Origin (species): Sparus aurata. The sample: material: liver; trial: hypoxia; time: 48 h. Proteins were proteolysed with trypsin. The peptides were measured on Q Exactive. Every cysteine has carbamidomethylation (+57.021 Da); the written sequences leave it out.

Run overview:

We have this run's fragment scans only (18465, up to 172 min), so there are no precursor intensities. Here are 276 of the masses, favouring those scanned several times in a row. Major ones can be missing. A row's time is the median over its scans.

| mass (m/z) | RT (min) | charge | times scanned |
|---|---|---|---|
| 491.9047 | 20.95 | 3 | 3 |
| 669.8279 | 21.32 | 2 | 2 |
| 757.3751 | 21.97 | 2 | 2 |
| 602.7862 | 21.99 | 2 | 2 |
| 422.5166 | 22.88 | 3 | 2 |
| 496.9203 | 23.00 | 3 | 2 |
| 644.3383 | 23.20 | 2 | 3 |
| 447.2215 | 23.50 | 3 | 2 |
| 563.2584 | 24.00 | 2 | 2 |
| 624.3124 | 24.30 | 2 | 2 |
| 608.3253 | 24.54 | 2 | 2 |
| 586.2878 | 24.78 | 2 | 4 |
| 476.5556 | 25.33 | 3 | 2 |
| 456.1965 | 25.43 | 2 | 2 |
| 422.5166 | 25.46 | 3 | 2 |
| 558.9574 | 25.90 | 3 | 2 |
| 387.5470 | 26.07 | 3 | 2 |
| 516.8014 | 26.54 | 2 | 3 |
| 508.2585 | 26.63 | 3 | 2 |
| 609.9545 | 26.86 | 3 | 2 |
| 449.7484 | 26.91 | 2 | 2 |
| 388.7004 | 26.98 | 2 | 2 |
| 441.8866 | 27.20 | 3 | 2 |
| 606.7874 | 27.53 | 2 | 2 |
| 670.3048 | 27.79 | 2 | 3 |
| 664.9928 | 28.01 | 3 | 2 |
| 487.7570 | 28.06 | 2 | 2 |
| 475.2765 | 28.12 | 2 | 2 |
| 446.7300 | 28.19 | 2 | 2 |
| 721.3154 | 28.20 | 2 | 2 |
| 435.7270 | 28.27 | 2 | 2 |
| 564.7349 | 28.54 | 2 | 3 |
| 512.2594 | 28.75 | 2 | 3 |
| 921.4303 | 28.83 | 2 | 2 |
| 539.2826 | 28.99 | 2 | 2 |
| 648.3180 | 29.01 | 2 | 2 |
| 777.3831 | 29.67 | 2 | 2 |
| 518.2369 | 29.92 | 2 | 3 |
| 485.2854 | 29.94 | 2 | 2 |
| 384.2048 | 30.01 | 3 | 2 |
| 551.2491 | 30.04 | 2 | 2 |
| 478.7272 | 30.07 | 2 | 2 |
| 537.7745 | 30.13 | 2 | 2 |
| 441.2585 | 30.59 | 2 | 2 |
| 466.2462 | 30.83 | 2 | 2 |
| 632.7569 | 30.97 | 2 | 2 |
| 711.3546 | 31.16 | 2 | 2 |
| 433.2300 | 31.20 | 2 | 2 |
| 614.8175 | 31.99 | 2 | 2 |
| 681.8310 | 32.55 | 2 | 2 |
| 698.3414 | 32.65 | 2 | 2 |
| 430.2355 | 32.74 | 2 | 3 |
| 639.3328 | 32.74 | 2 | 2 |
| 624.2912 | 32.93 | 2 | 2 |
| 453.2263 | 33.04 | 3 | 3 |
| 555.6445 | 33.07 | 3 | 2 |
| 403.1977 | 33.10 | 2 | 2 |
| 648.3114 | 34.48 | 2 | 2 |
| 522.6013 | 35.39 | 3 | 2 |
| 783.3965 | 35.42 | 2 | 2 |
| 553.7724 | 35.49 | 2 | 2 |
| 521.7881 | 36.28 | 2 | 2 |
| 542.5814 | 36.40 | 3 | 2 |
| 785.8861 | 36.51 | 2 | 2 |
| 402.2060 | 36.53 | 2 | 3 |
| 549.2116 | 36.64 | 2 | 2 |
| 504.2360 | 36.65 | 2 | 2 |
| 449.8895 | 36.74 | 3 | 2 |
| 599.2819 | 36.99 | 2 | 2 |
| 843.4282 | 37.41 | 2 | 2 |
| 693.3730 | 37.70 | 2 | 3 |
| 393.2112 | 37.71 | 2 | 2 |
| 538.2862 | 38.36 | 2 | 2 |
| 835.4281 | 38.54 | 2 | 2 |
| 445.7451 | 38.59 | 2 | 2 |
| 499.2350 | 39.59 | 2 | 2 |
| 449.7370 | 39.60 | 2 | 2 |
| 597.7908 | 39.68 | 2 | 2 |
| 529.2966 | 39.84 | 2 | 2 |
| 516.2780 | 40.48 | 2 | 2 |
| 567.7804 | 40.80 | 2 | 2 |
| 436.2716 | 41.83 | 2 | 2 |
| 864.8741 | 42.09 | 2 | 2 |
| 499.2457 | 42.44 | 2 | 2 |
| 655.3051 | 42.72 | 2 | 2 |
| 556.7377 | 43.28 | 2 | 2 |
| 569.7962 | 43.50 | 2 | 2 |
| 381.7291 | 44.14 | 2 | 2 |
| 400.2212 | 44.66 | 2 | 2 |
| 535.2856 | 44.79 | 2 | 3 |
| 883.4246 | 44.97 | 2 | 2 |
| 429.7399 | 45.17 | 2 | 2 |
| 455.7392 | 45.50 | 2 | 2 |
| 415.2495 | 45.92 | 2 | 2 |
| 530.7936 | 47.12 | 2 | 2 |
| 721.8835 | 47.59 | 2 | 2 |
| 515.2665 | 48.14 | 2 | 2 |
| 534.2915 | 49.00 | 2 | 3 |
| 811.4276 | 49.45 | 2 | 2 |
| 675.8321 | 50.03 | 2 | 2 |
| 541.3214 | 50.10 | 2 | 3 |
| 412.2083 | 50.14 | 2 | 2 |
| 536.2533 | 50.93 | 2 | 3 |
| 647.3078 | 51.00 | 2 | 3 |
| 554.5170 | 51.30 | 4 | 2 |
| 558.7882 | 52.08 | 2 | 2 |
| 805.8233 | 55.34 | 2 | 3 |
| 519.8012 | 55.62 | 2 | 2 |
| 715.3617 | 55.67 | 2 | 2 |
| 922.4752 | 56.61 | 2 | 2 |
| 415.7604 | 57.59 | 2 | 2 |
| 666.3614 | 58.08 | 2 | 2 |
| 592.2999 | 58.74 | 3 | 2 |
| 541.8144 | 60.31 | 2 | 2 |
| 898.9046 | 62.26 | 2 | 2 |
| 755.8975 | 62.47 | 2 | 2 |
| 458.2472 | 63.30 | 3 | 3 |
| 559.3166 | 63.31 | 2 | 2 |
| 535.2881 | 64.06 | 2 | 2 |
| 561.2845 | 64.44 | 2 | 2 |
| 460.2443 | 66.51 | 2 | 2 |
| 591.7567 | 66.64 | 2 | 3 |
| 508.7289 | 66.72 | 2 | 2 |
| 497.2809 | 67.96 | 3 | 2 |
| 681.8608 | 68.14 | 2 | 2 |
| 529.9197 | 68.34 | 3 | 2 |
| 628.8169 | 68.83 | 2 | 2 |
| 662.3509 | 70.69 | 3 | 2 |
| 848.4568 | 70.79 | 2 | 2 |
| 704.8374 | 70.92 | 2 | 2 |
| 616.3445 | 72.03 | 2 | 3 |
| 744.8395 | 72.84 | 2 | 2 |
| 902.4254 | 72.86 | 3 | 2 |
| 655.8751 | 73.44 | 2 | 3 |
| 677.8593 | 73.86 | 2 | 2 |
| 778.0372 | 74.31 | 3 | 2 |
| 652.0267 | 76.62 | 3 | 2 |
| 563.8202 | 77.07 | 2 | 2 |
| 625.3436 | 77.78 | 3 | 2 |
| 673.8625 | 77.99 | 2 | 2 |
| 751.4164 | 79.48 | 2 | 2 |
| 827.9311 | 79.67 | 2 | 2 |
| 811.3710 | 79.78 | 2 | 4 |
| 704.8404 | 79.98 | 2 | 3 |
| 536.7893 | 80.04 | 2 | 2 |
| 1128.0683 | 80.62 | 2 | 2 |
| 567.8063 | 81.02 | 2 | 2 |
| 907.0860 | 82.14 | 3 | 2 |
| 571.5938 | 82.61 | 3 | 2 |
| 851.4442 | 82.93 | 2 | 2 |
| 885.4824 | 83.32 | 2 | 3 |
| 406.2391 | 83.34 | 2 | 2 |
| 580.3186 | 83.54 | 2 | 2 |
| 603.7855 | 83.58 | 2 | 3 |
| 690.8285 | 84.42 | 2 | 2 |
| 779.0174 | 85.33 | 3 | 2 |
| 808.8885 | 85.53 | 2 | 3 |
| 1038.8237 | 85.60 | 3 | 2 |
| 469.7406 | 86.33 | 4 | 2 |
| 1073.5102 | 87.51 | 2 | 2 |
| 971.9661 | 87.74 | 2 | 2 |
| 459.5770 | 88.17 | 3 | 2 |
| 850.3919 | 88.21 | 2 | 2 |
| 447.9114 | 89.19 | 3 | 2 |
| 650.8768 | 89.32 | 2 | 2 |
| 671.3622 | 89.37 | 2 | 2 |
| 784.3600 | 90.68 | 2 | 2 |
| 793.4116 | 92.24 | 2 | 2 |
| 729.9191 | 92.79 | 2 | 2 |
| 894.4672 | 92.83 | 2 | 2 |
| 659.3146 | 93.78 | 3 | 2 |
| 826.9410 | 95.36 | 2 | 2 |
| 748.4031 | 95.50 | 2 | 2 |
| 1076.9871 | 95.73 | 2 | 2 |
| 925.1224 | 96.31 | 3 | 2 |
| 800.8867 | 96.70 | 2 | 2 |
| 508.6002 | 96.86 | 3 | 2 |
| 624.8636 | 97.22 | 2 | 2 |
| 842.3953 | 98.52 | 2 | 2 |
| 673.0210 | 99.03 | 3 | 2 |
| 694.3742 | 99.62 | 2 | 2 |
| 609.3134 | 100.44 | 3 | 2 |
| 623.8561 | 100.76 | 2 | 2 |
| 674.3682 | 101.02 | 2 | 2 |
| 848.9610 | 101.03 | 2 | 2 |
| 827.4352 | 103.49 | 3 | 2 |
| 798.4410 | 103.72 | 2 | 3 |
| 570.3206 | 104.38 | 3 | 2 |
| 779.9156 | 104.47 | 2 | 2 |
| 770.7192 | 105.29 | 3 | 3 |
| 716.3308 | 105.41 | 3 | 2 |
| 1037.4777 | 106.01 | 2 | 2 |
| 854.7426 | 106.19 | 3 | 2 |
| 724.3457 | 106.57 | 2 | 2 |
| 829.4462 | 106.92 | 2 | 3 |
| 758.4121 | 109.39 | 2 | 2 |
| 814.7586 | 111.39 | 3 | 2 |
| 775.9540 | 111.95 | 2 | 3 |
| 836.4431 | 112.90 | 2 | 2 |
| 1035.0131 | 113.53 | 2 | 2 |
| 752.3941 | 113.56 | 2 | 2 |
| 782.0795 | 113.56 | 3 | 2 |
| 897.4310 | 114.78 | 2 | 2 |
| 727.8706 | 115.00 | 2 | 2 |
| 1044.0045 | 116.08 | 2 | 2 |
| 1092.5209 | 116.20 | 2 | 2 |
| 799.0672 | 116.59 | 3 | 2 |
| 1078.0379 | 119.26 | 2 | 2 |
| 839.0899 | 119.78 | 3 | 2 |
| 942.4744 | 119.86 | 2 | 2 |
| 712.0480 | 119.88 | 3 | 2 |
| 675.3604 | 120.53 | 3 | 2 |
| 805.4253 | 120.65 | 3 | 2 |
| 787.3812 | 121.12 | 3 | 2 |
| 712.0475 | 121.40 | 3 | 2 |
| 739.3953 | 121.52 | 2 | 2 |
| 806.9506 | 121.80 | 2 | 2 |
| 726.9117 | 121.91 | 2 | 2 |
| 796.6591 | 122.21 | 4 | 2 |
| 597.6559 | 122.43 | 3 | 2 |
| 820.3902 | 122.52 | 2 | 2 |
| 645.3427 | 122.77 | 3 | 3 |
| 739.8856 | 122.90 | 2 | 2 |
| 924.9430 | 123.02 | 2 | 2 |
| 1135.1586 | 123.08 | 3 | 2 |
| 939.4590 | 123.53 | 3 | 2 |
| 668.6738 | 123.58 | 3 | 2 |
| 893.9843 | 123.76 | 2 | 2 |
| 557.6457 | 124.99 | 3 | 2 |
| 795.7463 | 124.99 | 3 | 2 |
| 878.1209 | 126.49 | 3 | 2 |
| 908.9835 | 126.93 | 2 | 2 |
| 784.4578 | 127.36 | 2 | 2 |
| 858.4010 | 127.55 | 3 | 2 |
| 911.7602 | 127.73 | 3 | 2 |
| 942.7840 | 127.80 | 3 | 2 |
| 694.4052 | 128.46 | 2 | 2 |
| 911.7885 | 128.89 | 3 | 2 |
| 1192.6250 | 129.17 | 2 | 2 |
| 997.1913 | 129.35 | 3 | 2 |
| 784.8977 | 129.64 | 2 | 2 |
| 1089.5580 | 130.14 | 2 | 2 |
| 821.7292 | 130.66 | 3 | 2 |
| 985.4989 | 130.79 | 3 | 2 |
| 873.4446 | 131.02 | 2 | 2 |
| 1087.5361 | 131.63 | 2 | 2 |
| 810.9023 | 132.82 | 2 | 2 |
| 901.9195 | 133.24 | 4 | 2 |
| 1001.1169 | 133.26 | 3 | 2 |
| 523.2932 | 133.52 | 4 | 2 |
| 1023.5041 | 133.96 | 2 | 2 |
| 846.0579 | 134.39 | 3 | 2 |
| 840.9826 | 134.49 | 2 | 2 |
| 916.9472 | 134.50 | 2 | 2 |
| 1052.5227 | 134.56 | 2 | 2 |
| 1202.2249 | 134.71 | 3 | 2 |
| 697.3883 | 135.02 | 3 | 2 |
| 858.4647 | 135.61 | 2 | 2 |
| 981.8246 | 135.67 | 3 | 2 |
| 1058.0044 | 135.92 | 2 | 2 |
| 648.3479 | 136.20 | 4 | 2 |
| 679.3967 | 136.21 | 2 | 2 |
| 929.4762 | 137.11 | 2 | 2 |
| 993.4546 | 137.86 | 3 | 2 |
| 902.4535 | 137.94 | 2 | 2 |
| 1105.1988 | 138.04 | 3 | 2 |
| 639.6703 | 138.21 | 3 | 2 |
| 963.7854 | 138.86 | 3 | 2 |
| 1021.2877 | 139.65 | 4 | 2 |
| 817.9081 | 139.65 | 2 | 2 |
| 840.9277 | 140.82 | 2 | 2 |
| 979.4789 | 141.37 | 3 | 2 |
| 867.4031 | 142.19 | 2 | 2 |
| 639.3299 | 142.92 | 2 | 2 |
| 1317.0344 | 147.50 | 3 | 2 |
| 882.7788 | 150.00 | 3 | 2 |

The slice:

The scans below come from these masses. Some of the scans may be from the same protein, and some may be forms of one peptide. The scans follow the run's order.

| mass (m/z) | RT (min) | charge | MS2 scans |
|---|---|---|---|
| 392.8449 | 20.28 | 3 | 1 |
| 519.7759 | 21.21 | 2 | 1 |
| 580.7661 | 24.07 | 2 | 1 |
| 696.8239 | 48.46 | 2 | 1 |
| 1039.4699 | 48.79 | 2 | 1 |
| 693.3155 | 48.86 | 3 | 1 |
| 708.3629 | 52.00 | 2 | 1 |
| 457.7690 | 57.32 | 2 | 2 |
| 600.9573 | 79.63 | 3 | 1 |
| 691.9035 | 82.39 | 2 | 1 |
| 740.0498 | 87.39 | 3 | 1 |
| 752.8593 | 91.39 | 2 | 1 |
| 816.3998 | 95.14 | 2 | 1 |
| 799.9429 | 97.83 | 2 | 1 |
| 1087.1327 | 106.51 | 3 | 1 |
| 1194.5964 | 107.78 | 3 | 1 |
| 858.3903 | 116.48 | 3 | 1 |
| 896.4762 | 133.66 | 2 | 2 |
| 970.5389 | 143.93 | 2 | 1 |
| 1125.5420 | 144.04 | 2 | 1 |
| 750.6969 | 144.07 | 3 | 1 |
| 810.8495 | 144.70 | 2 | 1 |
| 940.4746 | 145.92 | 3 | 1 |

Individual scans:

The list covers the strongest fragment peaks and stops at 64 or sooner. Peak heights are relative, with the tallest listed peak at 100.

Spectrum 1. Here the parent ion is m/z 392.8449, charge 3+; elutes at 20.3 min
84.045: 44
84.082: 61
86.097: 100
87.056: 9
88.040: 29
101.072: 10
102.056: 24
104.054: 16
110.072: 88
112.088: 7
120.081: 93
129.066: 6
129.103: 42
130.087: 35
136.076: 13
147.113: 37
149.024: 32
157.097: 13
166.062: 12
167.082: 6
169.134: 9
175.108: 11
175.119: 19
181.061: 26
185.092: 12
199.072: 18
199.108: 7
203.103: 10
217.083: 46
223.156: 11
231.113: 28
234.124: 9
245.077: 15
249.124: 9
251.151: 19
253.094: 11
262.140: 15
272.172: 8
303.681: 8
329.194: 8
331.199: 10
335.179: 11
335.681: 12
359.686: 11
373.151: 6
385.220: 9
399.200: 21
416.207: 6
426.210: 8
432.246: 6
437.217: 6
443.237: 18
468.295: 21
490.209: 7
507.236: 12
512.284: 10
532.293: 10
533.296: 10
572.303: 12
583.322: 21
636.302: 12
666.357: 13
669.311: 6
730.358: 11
Ions assigned:
84.045	imm E-18
84.082	imm K-17
86.097	imm L/I
88.040	a1
102.056	imm E
104.054	imm M
110.072	imm H
129.103	y1-18
130.087	y1-17
147.113	y1
217.083	a2
245.077	b2
262.140	y2
399.200	y3
416.207	y7^2
437.217	int(ALHD)
512.284	y4
583.322	y5
666.357	y6-64
730.358	y6
Ranking:
* DETTM(ox)ALHDK, 99%

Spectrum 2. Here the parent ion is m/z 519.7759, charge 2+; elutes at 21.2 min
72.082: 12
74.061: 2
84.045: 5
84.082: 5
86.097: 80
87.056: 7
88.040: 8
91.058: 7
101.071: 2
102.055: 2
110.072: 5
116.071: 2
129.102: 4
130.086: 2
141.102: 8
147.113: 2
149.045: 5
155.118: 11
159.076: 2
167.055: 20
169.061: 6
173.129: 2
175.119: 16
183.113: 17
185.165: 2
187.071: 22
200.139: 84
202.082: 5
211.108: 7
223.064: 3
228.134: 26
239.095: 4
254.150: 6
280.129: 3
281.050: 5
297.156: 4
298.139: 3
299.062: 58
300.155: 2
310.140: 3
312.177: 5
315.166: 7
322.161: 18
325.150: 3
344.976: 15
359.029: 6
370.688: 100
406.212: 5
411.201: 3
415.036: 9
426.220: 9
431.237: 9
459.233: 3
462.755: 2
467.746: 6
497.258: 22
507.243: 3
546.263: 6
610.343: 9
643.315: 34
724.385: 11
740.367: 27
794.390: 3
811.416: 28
Ions assigned:
86.097	imm L/I
87.056	a1
110.072	imm H
175.119	y1
200.139	a2
202.082	int(SN)
211.108	b2-17
228.134	b2
297.156	b3-18
298.139	b3-17
312.177	y2
315.166	b3
406.212	y7^2
411.201	b4-18
426.220	y3
462.755	y8^2
497.258	y4
610.343	y5
724.385	y6
794.390	y7-17
811.416	y7
Ranking:
* NLSNLANHR, 99%
Probably co-isolated: EGIPPDQQR [z=2] - b2 187.071, b3 300.155, y3 431.237, y4 546.263, y5 643.315, y6 740.367

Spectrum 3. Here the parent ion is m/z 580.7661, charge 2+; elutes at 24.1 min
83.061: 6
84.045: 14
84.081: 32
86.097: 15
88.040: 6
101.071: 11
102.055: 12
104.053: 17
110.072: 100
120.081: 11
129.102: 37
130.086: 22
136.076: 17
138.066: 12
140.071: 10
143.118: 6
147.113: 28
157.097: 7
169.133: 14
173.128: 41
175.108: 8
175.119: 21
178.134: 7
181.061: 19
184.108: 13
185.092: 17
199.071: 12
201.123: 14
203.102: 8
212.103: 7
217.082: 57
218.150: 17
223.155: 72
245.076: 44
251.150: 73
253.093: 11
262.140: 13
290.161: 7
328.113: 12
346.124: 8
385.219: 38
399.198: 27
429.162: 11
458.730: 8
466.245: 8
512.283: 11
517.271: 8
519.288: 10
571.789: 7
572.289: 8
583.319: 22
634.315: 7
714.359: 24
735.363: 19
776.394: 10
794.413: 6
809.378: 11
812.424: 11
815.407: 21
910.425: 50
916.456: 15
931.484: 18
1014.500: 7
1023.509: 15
Compared with scan 1, the neutral mass is about 16.00 Da lighter. Shared peaks include that scan's b2, y1, y2, y3, y4 and y5. Shifted by that mass: that scan's y6 to 714.359.
Ions assigned:
84.045	imm E-18
84.081	imm K-17
86.097	imm L/I
88.040	a1
102.055	imm E
104.053	imm M
110.072	imm H
129.102	y1-18
130.086	y1-17
147.113	y1
217.082	a2
245.076	b2
262.140	y2
328.113	b3-18
346.124	b3
399.198	y3
429.162	b4-18
458.730	y8^2
512.283	y4
583.319	y5
714.359	y6
815.407	y7
916.456	y8
Ranking:
* DETTMALHDK, 99%
Probably co-isolated: HLTYENVER [z=2] - y1 175.119, b2 251.150, y4 517.271, y6 809.378, y7 910.425, y8 1023.509

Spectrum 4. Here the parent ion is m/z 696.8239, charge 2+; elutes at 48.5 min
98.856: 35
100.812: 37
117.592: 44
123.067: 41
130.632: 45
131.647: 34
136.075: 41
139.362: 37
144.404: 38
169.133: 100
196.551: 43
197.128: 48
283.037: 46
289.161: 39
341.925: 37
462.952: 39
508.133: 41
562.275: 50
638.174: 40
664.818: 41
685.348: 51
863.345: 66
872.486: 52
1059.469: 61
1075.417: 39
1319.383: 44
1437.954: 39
Ions assigned:
136.075	imm Y
289.161	y2
863.345	y7
1059.469	y9
Ranking:
* YGIPVTDENDNR, 90%

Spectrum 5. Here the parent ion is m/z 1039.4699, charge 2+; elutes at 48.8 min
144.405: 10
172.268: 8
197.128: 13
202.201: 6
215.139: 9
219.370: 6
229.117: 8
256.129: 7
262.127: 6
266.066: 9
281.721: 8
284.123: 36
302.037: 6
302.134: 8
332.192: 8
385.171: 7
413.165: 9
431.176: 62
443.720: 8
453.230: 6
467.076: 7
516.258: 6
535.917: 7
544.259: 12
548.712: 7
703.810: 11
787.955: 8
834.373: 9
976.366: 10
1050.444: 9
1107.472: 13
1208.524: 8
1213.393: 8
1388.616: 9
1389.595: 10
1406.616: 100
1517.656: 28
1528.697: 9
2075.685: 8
Ions assigned:
229.117	int(VE)
284.123	b3-18
302.134	b3
332.192	y3
413.165	b4-18
431.176	b4
544.259	b5
703.810	y13^2
834.373	y7
1050.444	y9
1107.472	y10
1208.524	y11
1388.616	y13-18
1389.595	y13-17
1406.616	y13
1517.656	y14-17
Ranking:
* DSVEIQPTTGTDCQDVANK, 99%

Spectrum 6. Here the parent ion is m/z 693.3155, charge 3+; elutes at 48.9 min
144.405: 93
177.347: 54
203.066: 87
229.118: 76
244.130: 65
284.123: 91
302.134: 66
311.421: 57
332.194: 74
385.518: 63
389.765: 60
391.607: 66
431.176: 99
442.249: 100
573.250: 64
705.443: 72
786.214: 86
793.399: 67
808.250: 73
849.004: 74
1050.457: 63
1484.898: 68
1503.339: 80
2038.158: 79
Same neutral mass as scan 5, at another charge and at about the same time. Recurring here: scan 5's b3, b4, y3 and y9.
Ions assigned:
203.066	b2
244.130	y2-17
284.123	b3-18
302.134	b3
332.194	y3
431.176	b4
573.250	int(PTTGTD)
1050.457	y9
Ranking:
* DSVEIQPTTGTDCQDVANK, 90%

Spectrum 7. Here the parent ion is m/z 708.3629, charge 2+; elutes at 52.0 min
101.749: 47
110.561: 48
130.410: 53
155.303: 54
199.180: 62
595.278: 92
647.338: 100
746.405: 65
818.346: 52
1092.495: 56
Ions assigned:
199.180	a2
595.278	y11^2
647.338	y6
746.405	y7
1092.495	y10
Ranking:
* ILPGCEVTVGQDK, 90%

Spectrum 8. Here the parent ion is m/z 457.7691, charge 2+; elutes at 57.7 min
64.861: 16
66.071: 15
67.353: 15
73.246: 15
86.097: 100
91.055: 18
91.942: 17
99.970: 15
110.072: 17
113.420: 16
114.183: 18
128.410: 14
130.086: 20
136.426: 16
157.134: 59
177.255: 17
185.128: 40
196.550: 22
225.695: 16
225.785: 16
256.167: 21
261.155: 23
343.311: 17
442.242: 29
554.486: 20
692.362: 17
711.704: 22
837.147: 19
Ions assigned:
86.097	imm L/I
130.086	y1-17
157.134	a2
185.128	b2
256.167	b3
261.155	y2
Ranking:
* ALALGDLNK, 90%

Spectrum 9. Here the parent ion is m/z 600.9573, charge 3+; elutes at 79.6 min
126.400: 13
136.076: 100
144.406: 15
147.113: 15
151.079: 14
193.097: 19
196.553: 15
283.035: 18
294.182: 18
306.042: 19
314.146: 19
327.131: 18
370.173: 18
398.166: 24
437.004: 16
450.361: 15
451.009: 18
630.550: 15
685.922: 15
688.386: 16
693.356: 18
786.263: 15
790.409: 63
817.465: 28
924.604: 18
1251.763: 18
Ions assigned:
136.076	imm Y
147.113	y1
294.182	y2
314.146	b4
327.131	int(PDN)
398.166	int(PDNA)
693.356	y6
790.409	y7
Ranking:
* GANAVGYTNYPDNAVFK, 90%

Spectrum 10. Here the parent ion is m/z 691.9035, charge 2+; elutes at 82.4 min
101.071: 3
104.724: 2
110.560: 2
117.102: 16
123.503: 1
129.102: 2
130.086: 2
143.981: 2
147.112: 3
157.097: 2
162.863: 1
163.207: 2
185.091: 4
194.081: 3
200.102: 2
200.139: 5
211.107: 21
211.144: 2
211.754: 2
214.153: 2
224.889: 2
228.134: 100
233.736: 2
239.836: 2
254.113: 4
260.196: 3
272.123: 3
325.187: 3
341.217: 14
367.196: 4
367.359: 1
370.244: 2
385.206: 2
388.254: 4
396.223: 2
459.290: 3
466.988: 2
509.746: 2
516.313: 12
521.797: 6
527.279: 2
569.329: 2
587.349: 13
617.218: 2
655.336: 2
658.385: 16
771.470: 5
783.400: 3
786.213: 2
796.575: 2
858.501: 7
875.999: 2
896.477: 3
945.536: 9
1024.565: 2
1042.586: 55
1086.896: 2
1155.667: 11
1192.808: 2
Ions assigned:
101.071	imm Q
129.102	y1-18
130.086	y1-17
147.112	y1
157.097	int(PS-28)
185.091	int(PS)
200.102	int(AQ)
200.139	a2
211.107	b2-17
211.144	int(LP)
228.134	b2
254.113	int(PSS-18)
260.196	y2
272.123	int(PSS)
341.217	b3
370.244	y3-18
385.206	int(LPSS)
388.254	y3
459.290	y4
516.313	y5
521.797	y11^2
527.279	int(PSSLAA)
569.329	y12-18^2
587.349	y6
658.385	y7
771.470	y8
858.501	y9
945.536	y10
1042.586	y11
1155.667	y12
Ranking:
* VQLPSSLAAGAQLK, 99%

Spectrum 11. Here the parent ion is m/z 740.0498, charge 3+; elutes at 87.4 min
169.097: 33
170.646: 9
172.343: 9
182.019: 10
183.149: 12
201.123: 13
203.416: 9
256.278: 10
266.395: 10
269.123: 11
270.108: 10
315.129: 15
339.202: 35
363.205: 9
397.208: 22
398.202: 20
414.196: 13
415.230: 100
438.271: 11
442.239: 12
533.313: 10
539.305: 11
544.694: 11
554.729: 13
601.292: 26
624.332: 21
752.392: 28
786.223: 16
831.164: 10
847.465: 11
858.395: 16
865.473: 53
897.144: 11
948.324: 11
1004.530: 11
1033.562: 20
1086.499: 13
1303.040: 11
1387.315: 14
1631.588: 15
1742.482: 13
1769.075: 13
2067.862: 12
Ions assigned:
169.097	int(PA)
183.149	a2
269.123	int(PGN)
315.129	int(GEQ)
339.202	b3
397.208	int(PAVE)
398.202	y4-17
414.196	int(QVGE)
415.230	y4
438.271	b4
601.292	y6
624.332	b6
752.392	b7
847.465	b8-18
858.395	y8
865.473	b8
1033.562	b10
1086.499	y10
Ranking:
* PIQVGEQLPAVEVQEGEPGNK, 99%

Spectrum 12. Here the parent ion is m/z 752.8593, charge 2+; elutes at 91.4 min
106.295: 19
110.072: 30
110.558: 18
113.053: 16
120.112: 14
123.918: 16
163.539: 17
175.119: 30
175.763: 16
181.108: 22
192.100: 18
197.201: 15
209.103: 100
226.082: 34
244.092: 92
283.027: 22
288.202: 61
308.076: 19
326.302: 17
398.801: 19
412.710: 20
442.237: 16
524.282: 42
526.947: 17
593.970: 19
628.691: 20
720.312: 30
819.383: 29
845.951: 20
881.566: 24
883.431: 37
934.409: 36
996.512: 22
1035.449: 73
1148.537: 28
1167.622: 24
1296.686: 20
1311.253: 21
Ions assigned:
175.119	y1
226.082	b2-18
244.092	b2
288.202	y2
720.312	y6
819.383	y7
934.409	y8
1035.449	y9
1148.537	y10
Ranking:
* ENILTDVDSDDLR, 99%

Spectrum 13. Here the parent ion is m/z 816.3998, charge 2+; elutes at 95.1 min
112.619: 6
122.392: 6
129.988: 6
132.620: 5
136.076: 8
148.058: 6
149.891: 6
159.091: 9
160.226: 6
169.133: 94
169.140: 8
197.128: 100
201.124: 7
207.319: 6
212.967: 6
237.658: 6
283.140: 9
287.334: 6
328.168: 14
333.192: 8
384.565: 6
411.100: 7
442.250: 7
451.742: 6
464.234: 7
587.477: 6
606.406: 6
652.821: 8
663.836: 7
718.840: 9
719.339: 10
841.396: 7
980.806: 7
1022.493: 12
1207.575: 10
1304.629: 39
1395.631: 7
Ions assigned:
159.091	imm W
169.133	a2
197.128	b2
201.124	int(SL)
283.140	int(PGQ)
328.168	b3
333.192	y2
464.234	y3
652.821	y11^2
1022.493	y8
1207.575	y10
1304.629	y11
Ranking:
* PVMPGQSLQTEMWK, 90%

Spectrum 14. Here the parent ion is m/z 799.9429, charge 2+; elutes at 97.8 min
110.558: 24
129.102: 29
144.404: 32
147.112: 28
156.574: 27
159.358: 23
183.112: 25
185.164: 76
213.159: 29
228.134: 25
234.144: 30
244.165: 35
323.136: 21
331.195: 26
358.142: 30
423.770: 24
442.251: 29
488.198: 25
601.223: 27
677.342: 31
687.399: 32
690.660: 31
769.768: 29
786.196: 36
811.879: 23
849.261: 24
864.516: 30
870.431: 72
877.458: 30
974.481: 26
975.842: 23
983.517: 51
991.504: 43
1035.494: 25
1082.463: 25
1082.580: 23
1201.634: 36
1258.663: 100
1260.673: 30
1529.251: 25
Ions assigned:
129.102	y1-18
147.112	y1
185.164	a2
213.159	b2
234.144	y2
677.342	y6
877.458	y8
974.481	y9-17
991.504	y9
1201.634	y11
1258.663	y12
Ranking:
* VLQGPLNSLDQSLSK, 99%

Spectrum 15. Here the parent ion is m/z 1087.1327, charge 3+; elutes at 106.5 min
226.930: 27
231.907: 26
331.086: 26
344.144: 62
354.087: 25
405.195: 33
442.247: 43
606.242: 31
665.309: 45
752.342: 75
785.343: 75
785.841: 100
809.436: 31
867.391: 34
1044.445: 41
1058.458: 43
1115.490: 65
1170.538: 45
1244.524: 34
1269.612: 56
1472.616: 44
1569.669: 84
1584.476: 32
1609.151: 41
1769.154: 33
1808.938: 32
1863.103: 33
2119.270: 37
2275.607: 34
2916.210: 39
Ions assigned:
344.144	b3
405.195	y3
665.309	y5
752.342	y6
785.343	y13^2
785.841	y13^2 isotope
1044.445	y8
1115.490	y9
1170.538	b10
1244.524	y10
1269.612	b11
1472.616	y12
1569.669	y13
2916.210	y24
Ranking:
* IDDIYGDQHLVCTCPPMEAYESPYEEK, 90%

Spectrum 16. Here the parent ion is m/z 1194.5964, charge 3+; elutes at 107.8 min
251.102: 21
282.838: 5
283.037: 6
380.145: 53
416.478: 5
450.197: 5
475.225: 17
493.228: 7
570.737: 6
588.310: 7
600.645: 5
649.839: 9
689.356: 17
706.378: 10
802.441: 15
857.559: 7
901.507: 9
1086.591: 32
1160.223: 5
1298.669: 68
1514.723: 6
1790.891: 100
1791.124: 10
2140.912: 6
Ions assigned: none made
Ranking: no confident match

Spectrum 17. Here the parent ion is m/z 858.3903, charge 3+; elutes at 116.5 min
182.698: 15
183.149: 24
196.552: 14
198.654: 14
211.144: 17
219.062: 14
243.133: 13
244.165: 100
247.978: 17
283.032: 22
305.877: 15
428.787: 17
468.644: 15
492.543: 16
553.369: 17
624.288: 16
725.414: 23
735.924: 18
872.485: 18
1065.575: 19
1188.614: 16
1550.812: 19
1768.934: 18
Ions assigned:
244.165	y2
553.369	y5
725.414	y7
872.485	y8
Ranking:
* GGSGSTYNLALEEDCM(ox)FGDPIVPK, 60%

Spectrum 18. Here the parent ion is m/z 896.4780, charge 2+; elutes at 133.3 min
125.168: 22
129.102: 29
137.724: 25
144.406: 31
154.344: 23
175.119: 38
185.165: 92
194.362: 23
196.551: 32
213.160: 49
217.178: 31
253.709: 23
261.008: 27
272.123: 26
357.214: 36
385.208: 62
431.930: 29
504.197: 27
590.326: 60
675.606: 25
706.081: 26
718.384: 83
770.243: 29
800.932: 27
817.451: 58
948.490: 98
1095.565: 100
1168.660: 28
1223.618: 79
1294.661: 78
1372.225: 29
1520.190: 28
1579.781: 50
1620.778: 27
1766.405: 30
Ions assigned:
175.119	y1
185.165	a2
213.160	b2
272.123	int(VGD)
357.214	a4
385.208	b4
590.326	y5
718.384	y6
817.451	y7
948.490	y8
1095.565	y9
1223.618	y10
1294.661	y11
1579.781	y14
Ranking:
* IVGDLAQFMVQNSLTR, 99%

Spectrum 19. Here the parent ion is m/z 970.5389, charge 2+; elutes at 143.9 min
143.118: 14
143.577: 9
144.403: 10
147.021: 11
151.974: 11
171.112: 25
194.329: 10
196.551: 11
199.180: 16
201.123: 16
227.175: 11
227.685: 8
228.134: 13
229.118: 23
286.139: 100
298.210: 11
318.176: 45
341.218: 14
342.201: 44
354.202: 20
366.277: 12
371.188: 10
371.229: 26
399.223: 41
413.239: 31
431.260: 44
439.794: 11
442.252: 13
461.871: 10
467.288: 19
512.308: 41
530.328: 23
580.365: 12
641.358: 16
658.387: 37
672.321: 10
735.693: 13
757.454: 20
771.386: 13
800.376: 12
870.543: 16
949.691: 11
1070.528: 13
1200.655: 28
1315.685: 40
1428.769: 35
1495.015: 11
Ions assigned:
143.118	a2
171.112	b2
199.180	int(LL-28)
201.123	int(DL-28)
227.175	int(LL)
228.134	int(VQ)
229.118	int(DL)
286.139	b3
318.176	y3
341.218	int(QIV)
342.201	int(DLL)
371.229	a4
399.223	b4
431.260	y4
512.308	b5
530.328	y5
641.358	y6-17
658.387	y6
757.454	y7
870.543	y8
1070.528	b10
1200.655	y11
1315.685	y12
1428.769	y13
Ranking:
* AVDLLLDSDQIVQVLGNK, 99%

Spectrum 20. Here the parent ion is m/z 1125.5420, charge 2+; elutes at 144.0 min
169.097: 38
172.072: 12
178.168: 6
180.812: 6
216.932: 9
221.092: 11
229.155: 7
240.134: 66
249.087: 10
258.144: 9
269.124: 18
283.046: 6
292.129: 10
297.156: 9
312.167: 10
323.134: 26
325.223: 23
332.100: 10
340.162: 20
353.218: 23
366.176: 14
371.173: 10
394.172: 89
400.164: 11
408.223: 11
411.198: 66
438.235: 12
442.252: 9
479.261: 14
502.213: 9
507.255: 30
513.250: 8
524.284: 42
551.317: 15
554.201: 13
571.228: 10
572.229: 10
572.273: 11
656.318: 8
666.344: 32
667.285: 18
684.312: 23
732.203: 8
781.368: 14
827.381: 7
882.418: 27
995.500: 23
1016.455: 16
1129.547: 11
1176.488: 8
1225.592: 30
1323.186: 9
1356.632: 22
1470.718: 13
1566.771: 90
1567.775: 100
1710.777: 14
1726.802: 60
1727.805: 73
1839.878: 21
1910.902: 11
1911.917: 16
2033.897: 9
Ions assigned:
169.097	int(PA)
172.072	b2
240.134	int(PAA)
258.144	y2-17
269.124	b3
292.129	int(YQ)
312.167	a4
323.134	b4-17
340.162	b4
353.218	int(PAAI)
371.173	int(ICP)
394.172	b5-17
411.198	b5
438.235	y3
502.213	int(CPLM)
507.255	b6-17
513.250	int(PAAIC)
524.284	b6
551.317	y4
572.273	int(PLMTE)
656.318	a7
666.344	y5
667.285	b7-17
684.312	b7
781.368	b8
882.418	y7
995.500	y8
1225.592	y10
1356.632	y11
1566.771	y13
1567.775	y13 isotope
1726.802	y14
1727.805	y14 isotope
1839.878	y15
Ranking:
* GNPAAICPLMTELTDDLYQK, 98%

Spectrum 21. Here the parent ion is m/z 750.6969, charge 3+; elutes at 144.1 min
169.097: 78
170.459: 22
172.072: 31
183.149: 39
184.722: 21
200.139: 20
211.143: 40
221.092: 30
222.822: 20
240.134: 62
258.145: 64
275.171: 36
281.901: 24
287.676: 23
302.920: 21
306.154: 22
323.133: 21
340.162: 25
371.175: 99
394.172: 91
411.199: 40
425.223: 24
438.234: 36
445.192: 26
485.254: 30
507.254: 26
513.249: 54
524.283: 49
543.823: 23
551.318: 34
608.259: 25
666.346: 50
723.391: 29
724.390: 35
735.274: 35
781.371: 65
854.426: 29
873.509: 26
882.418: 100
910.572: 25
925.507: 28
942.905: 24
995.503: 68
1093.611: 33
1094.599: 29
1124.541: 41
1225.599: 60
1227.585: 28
The same neutral mass as scan 20, in a different charge state and at about the same time. Shared peaks include scan 20's b6, b8, y3, y4, y5, y7, y8 and y10.
Ions assigned:
169.097	int(PA)
172.072	b2
183.149	int(PL-28)
211.143	int(PL)
240.134	int(PAA)
258.145	y2-17
275.171	y2
323.133	b4-17
340.162	b4
371.175	int(ICP)
394.172	b5-17
411.199	b5
438.234	y3
445.192	int(LTDD)
507.254	b6-17
513.249	int(PAAIC)
524.283	b6
551.318	y4
666.346	y5
781.371	b8
882.418	y7
995.503	y8
1124.541	y9
1225.599	y10
Ranking:
* GNPAAICPLMTELTDDLYQK, 99%

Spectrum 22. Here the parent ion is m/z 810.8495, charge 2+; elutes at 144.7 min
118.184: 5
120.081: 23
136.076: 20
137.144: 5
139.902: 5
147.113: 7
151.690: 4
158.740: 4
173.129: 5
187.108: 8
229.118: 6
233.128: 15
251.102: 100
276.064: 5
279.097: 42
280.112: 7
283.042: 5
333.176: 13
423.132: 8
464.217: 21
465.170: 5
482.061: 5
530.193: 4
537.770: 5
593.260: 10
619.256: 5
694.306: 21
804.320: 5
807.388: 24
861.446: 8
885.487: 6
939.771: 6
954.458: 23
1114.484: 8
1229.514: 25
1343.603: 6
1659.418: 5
Ions assigned:
120.081	imm F
136.076	imm Y
147.113	y1
229.118	int(ID)
251.102	a2
276.064	int(DC)
279.097	b2
333.176	y3
423.132	int(DCF)
464.217	y4
593.260	y5
694.306	y6
807.388	y7
954.458	y8
1114.484	y9
1229.514	y10
Ranking:
* DYIDCFLTEMGEK, 99%

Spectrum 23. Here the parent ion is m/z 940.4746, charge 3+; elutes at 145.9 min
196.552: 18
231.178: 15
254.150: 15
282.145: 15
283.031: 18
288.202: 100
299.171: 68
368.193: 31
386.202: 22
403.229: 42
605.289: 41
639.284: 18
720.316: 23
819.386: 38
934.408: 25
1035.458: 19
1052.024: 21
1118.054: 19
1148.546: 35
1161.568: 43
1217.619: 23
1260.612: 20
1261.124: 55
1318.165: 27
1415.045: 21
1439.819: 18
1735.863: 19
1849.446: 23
Compared with scan 12, this peptide measures about 1314.70 Da heavier. Shared peaks include scan 12's y2, y6, y7, y8, y9 and y10.
Ions assigned:
282.145	b3-17
288.202	y2
299.171	b3
368.193	b4-18
386.202	b4
403.229	y3
605.289	y5
720.316	y6
819.386	y7
934.408	y8
1035.458	y9
1052.024	y18^2
1148.546	y10
1217.619	y21^2
1261.124	y22^2
Ranking:
* NALSLSMLESLRENILTDVDSDDLR, 90%

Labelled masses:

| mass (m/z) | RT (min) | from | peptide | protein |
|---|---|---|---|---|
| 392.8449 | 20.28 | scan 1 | DETTM(ox)ALHDK | ADK |
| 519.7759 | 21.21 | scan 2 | NLSNLANHR | ABHD14B |
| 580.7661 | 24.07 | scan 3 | DETTMALHDK | ADK |
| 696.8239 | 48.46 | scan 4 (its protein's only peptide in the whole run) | YGIPVTDENDNR | SFXN3 (rests on one peptide) |
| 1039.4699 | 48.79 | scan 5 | DSVEIQPTTGTDCQDVANK | FGG |
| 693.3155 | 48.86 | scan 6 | DSVEIQPTTGTDCQDVANK | FGG |
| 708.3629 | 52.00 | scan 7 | ILPGCEVTVGQDK | si:ch211-153b23.5 |
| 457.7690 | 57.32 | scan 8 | ALALGDLNK | Pyruvate carboxylase (A0A671YZ76) |
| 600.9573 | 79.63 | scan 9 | GANAVGYTNYPDNAVFK | Pyruvate carboxylase (A0A671YZ76) |
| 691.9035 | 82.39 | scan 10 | VQLPSSLAAGAQLK | RPN1 |
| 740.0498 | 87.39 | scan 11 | PIQVGEQLPAVEVQEGEPGNK | PRDX5 |
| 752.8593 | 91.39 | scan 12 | ENILTDVDSDDLR | ECHDC3 |
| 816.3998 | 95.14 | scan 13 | PVMPGQSLQTEMWK | HSD17B4 |
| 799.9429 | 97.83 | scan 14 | VLQGPLNSLDQSLSK | MARS1 |
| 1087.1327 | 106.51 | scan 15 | IDDIYGDQHLVCTCPPMEAYESPYEEK | GLDC |
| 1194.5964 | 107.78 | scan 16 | unknown | - |
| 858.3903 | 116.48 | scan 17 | GGSGSTYNLALEEDCM(ox)FGDPIVPK (uncertain) | CTSZ, if the peptide is right |
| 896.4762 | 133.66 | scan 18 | IVGDLAQFMVQNSLTR | Pyruvate carboxylase (A0A671YZ76) |
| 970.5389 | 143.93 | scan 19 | AVDLLLDSDQIVQVLGNK | PRDX5 |
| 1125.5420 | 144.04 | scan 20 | GNPAAICPLMTELTDDLYQK | PBLD |
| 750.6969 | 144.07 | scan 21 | GNPAAICPLMTELTDDLYQK | PBLD |
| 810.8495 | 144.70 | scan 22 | DYIDCFLTEMGEK | Cytochrome P450 2J6-like (A0A671W4Q3) |
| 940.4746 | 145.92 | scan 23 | NALSLSMLESLRENILTDVDSDDLR | ECHDC3 |

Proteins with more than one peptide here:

- Scans 8, 9 and 18: 3 peptides of Pyruvate carboxylase (PC, A0A671YZ76). These scans cover residues 652-668, 920-935 and 1069-1077 of its 1186 residues.
- Scans 11 and 19: 2 peptides of Peroxiredoxin-5 (PRDX5, G0T336). These scans cover residues 30-50 and 135-152 of its 190 residues.
- Scans 12 and 23: 2 peptides of Enoyl-CoA hydratase domain-containing protein 3, mitochondrial (ECHDC3, A0A671XYS3). These scans cover residues 57-81 of its 296 residues.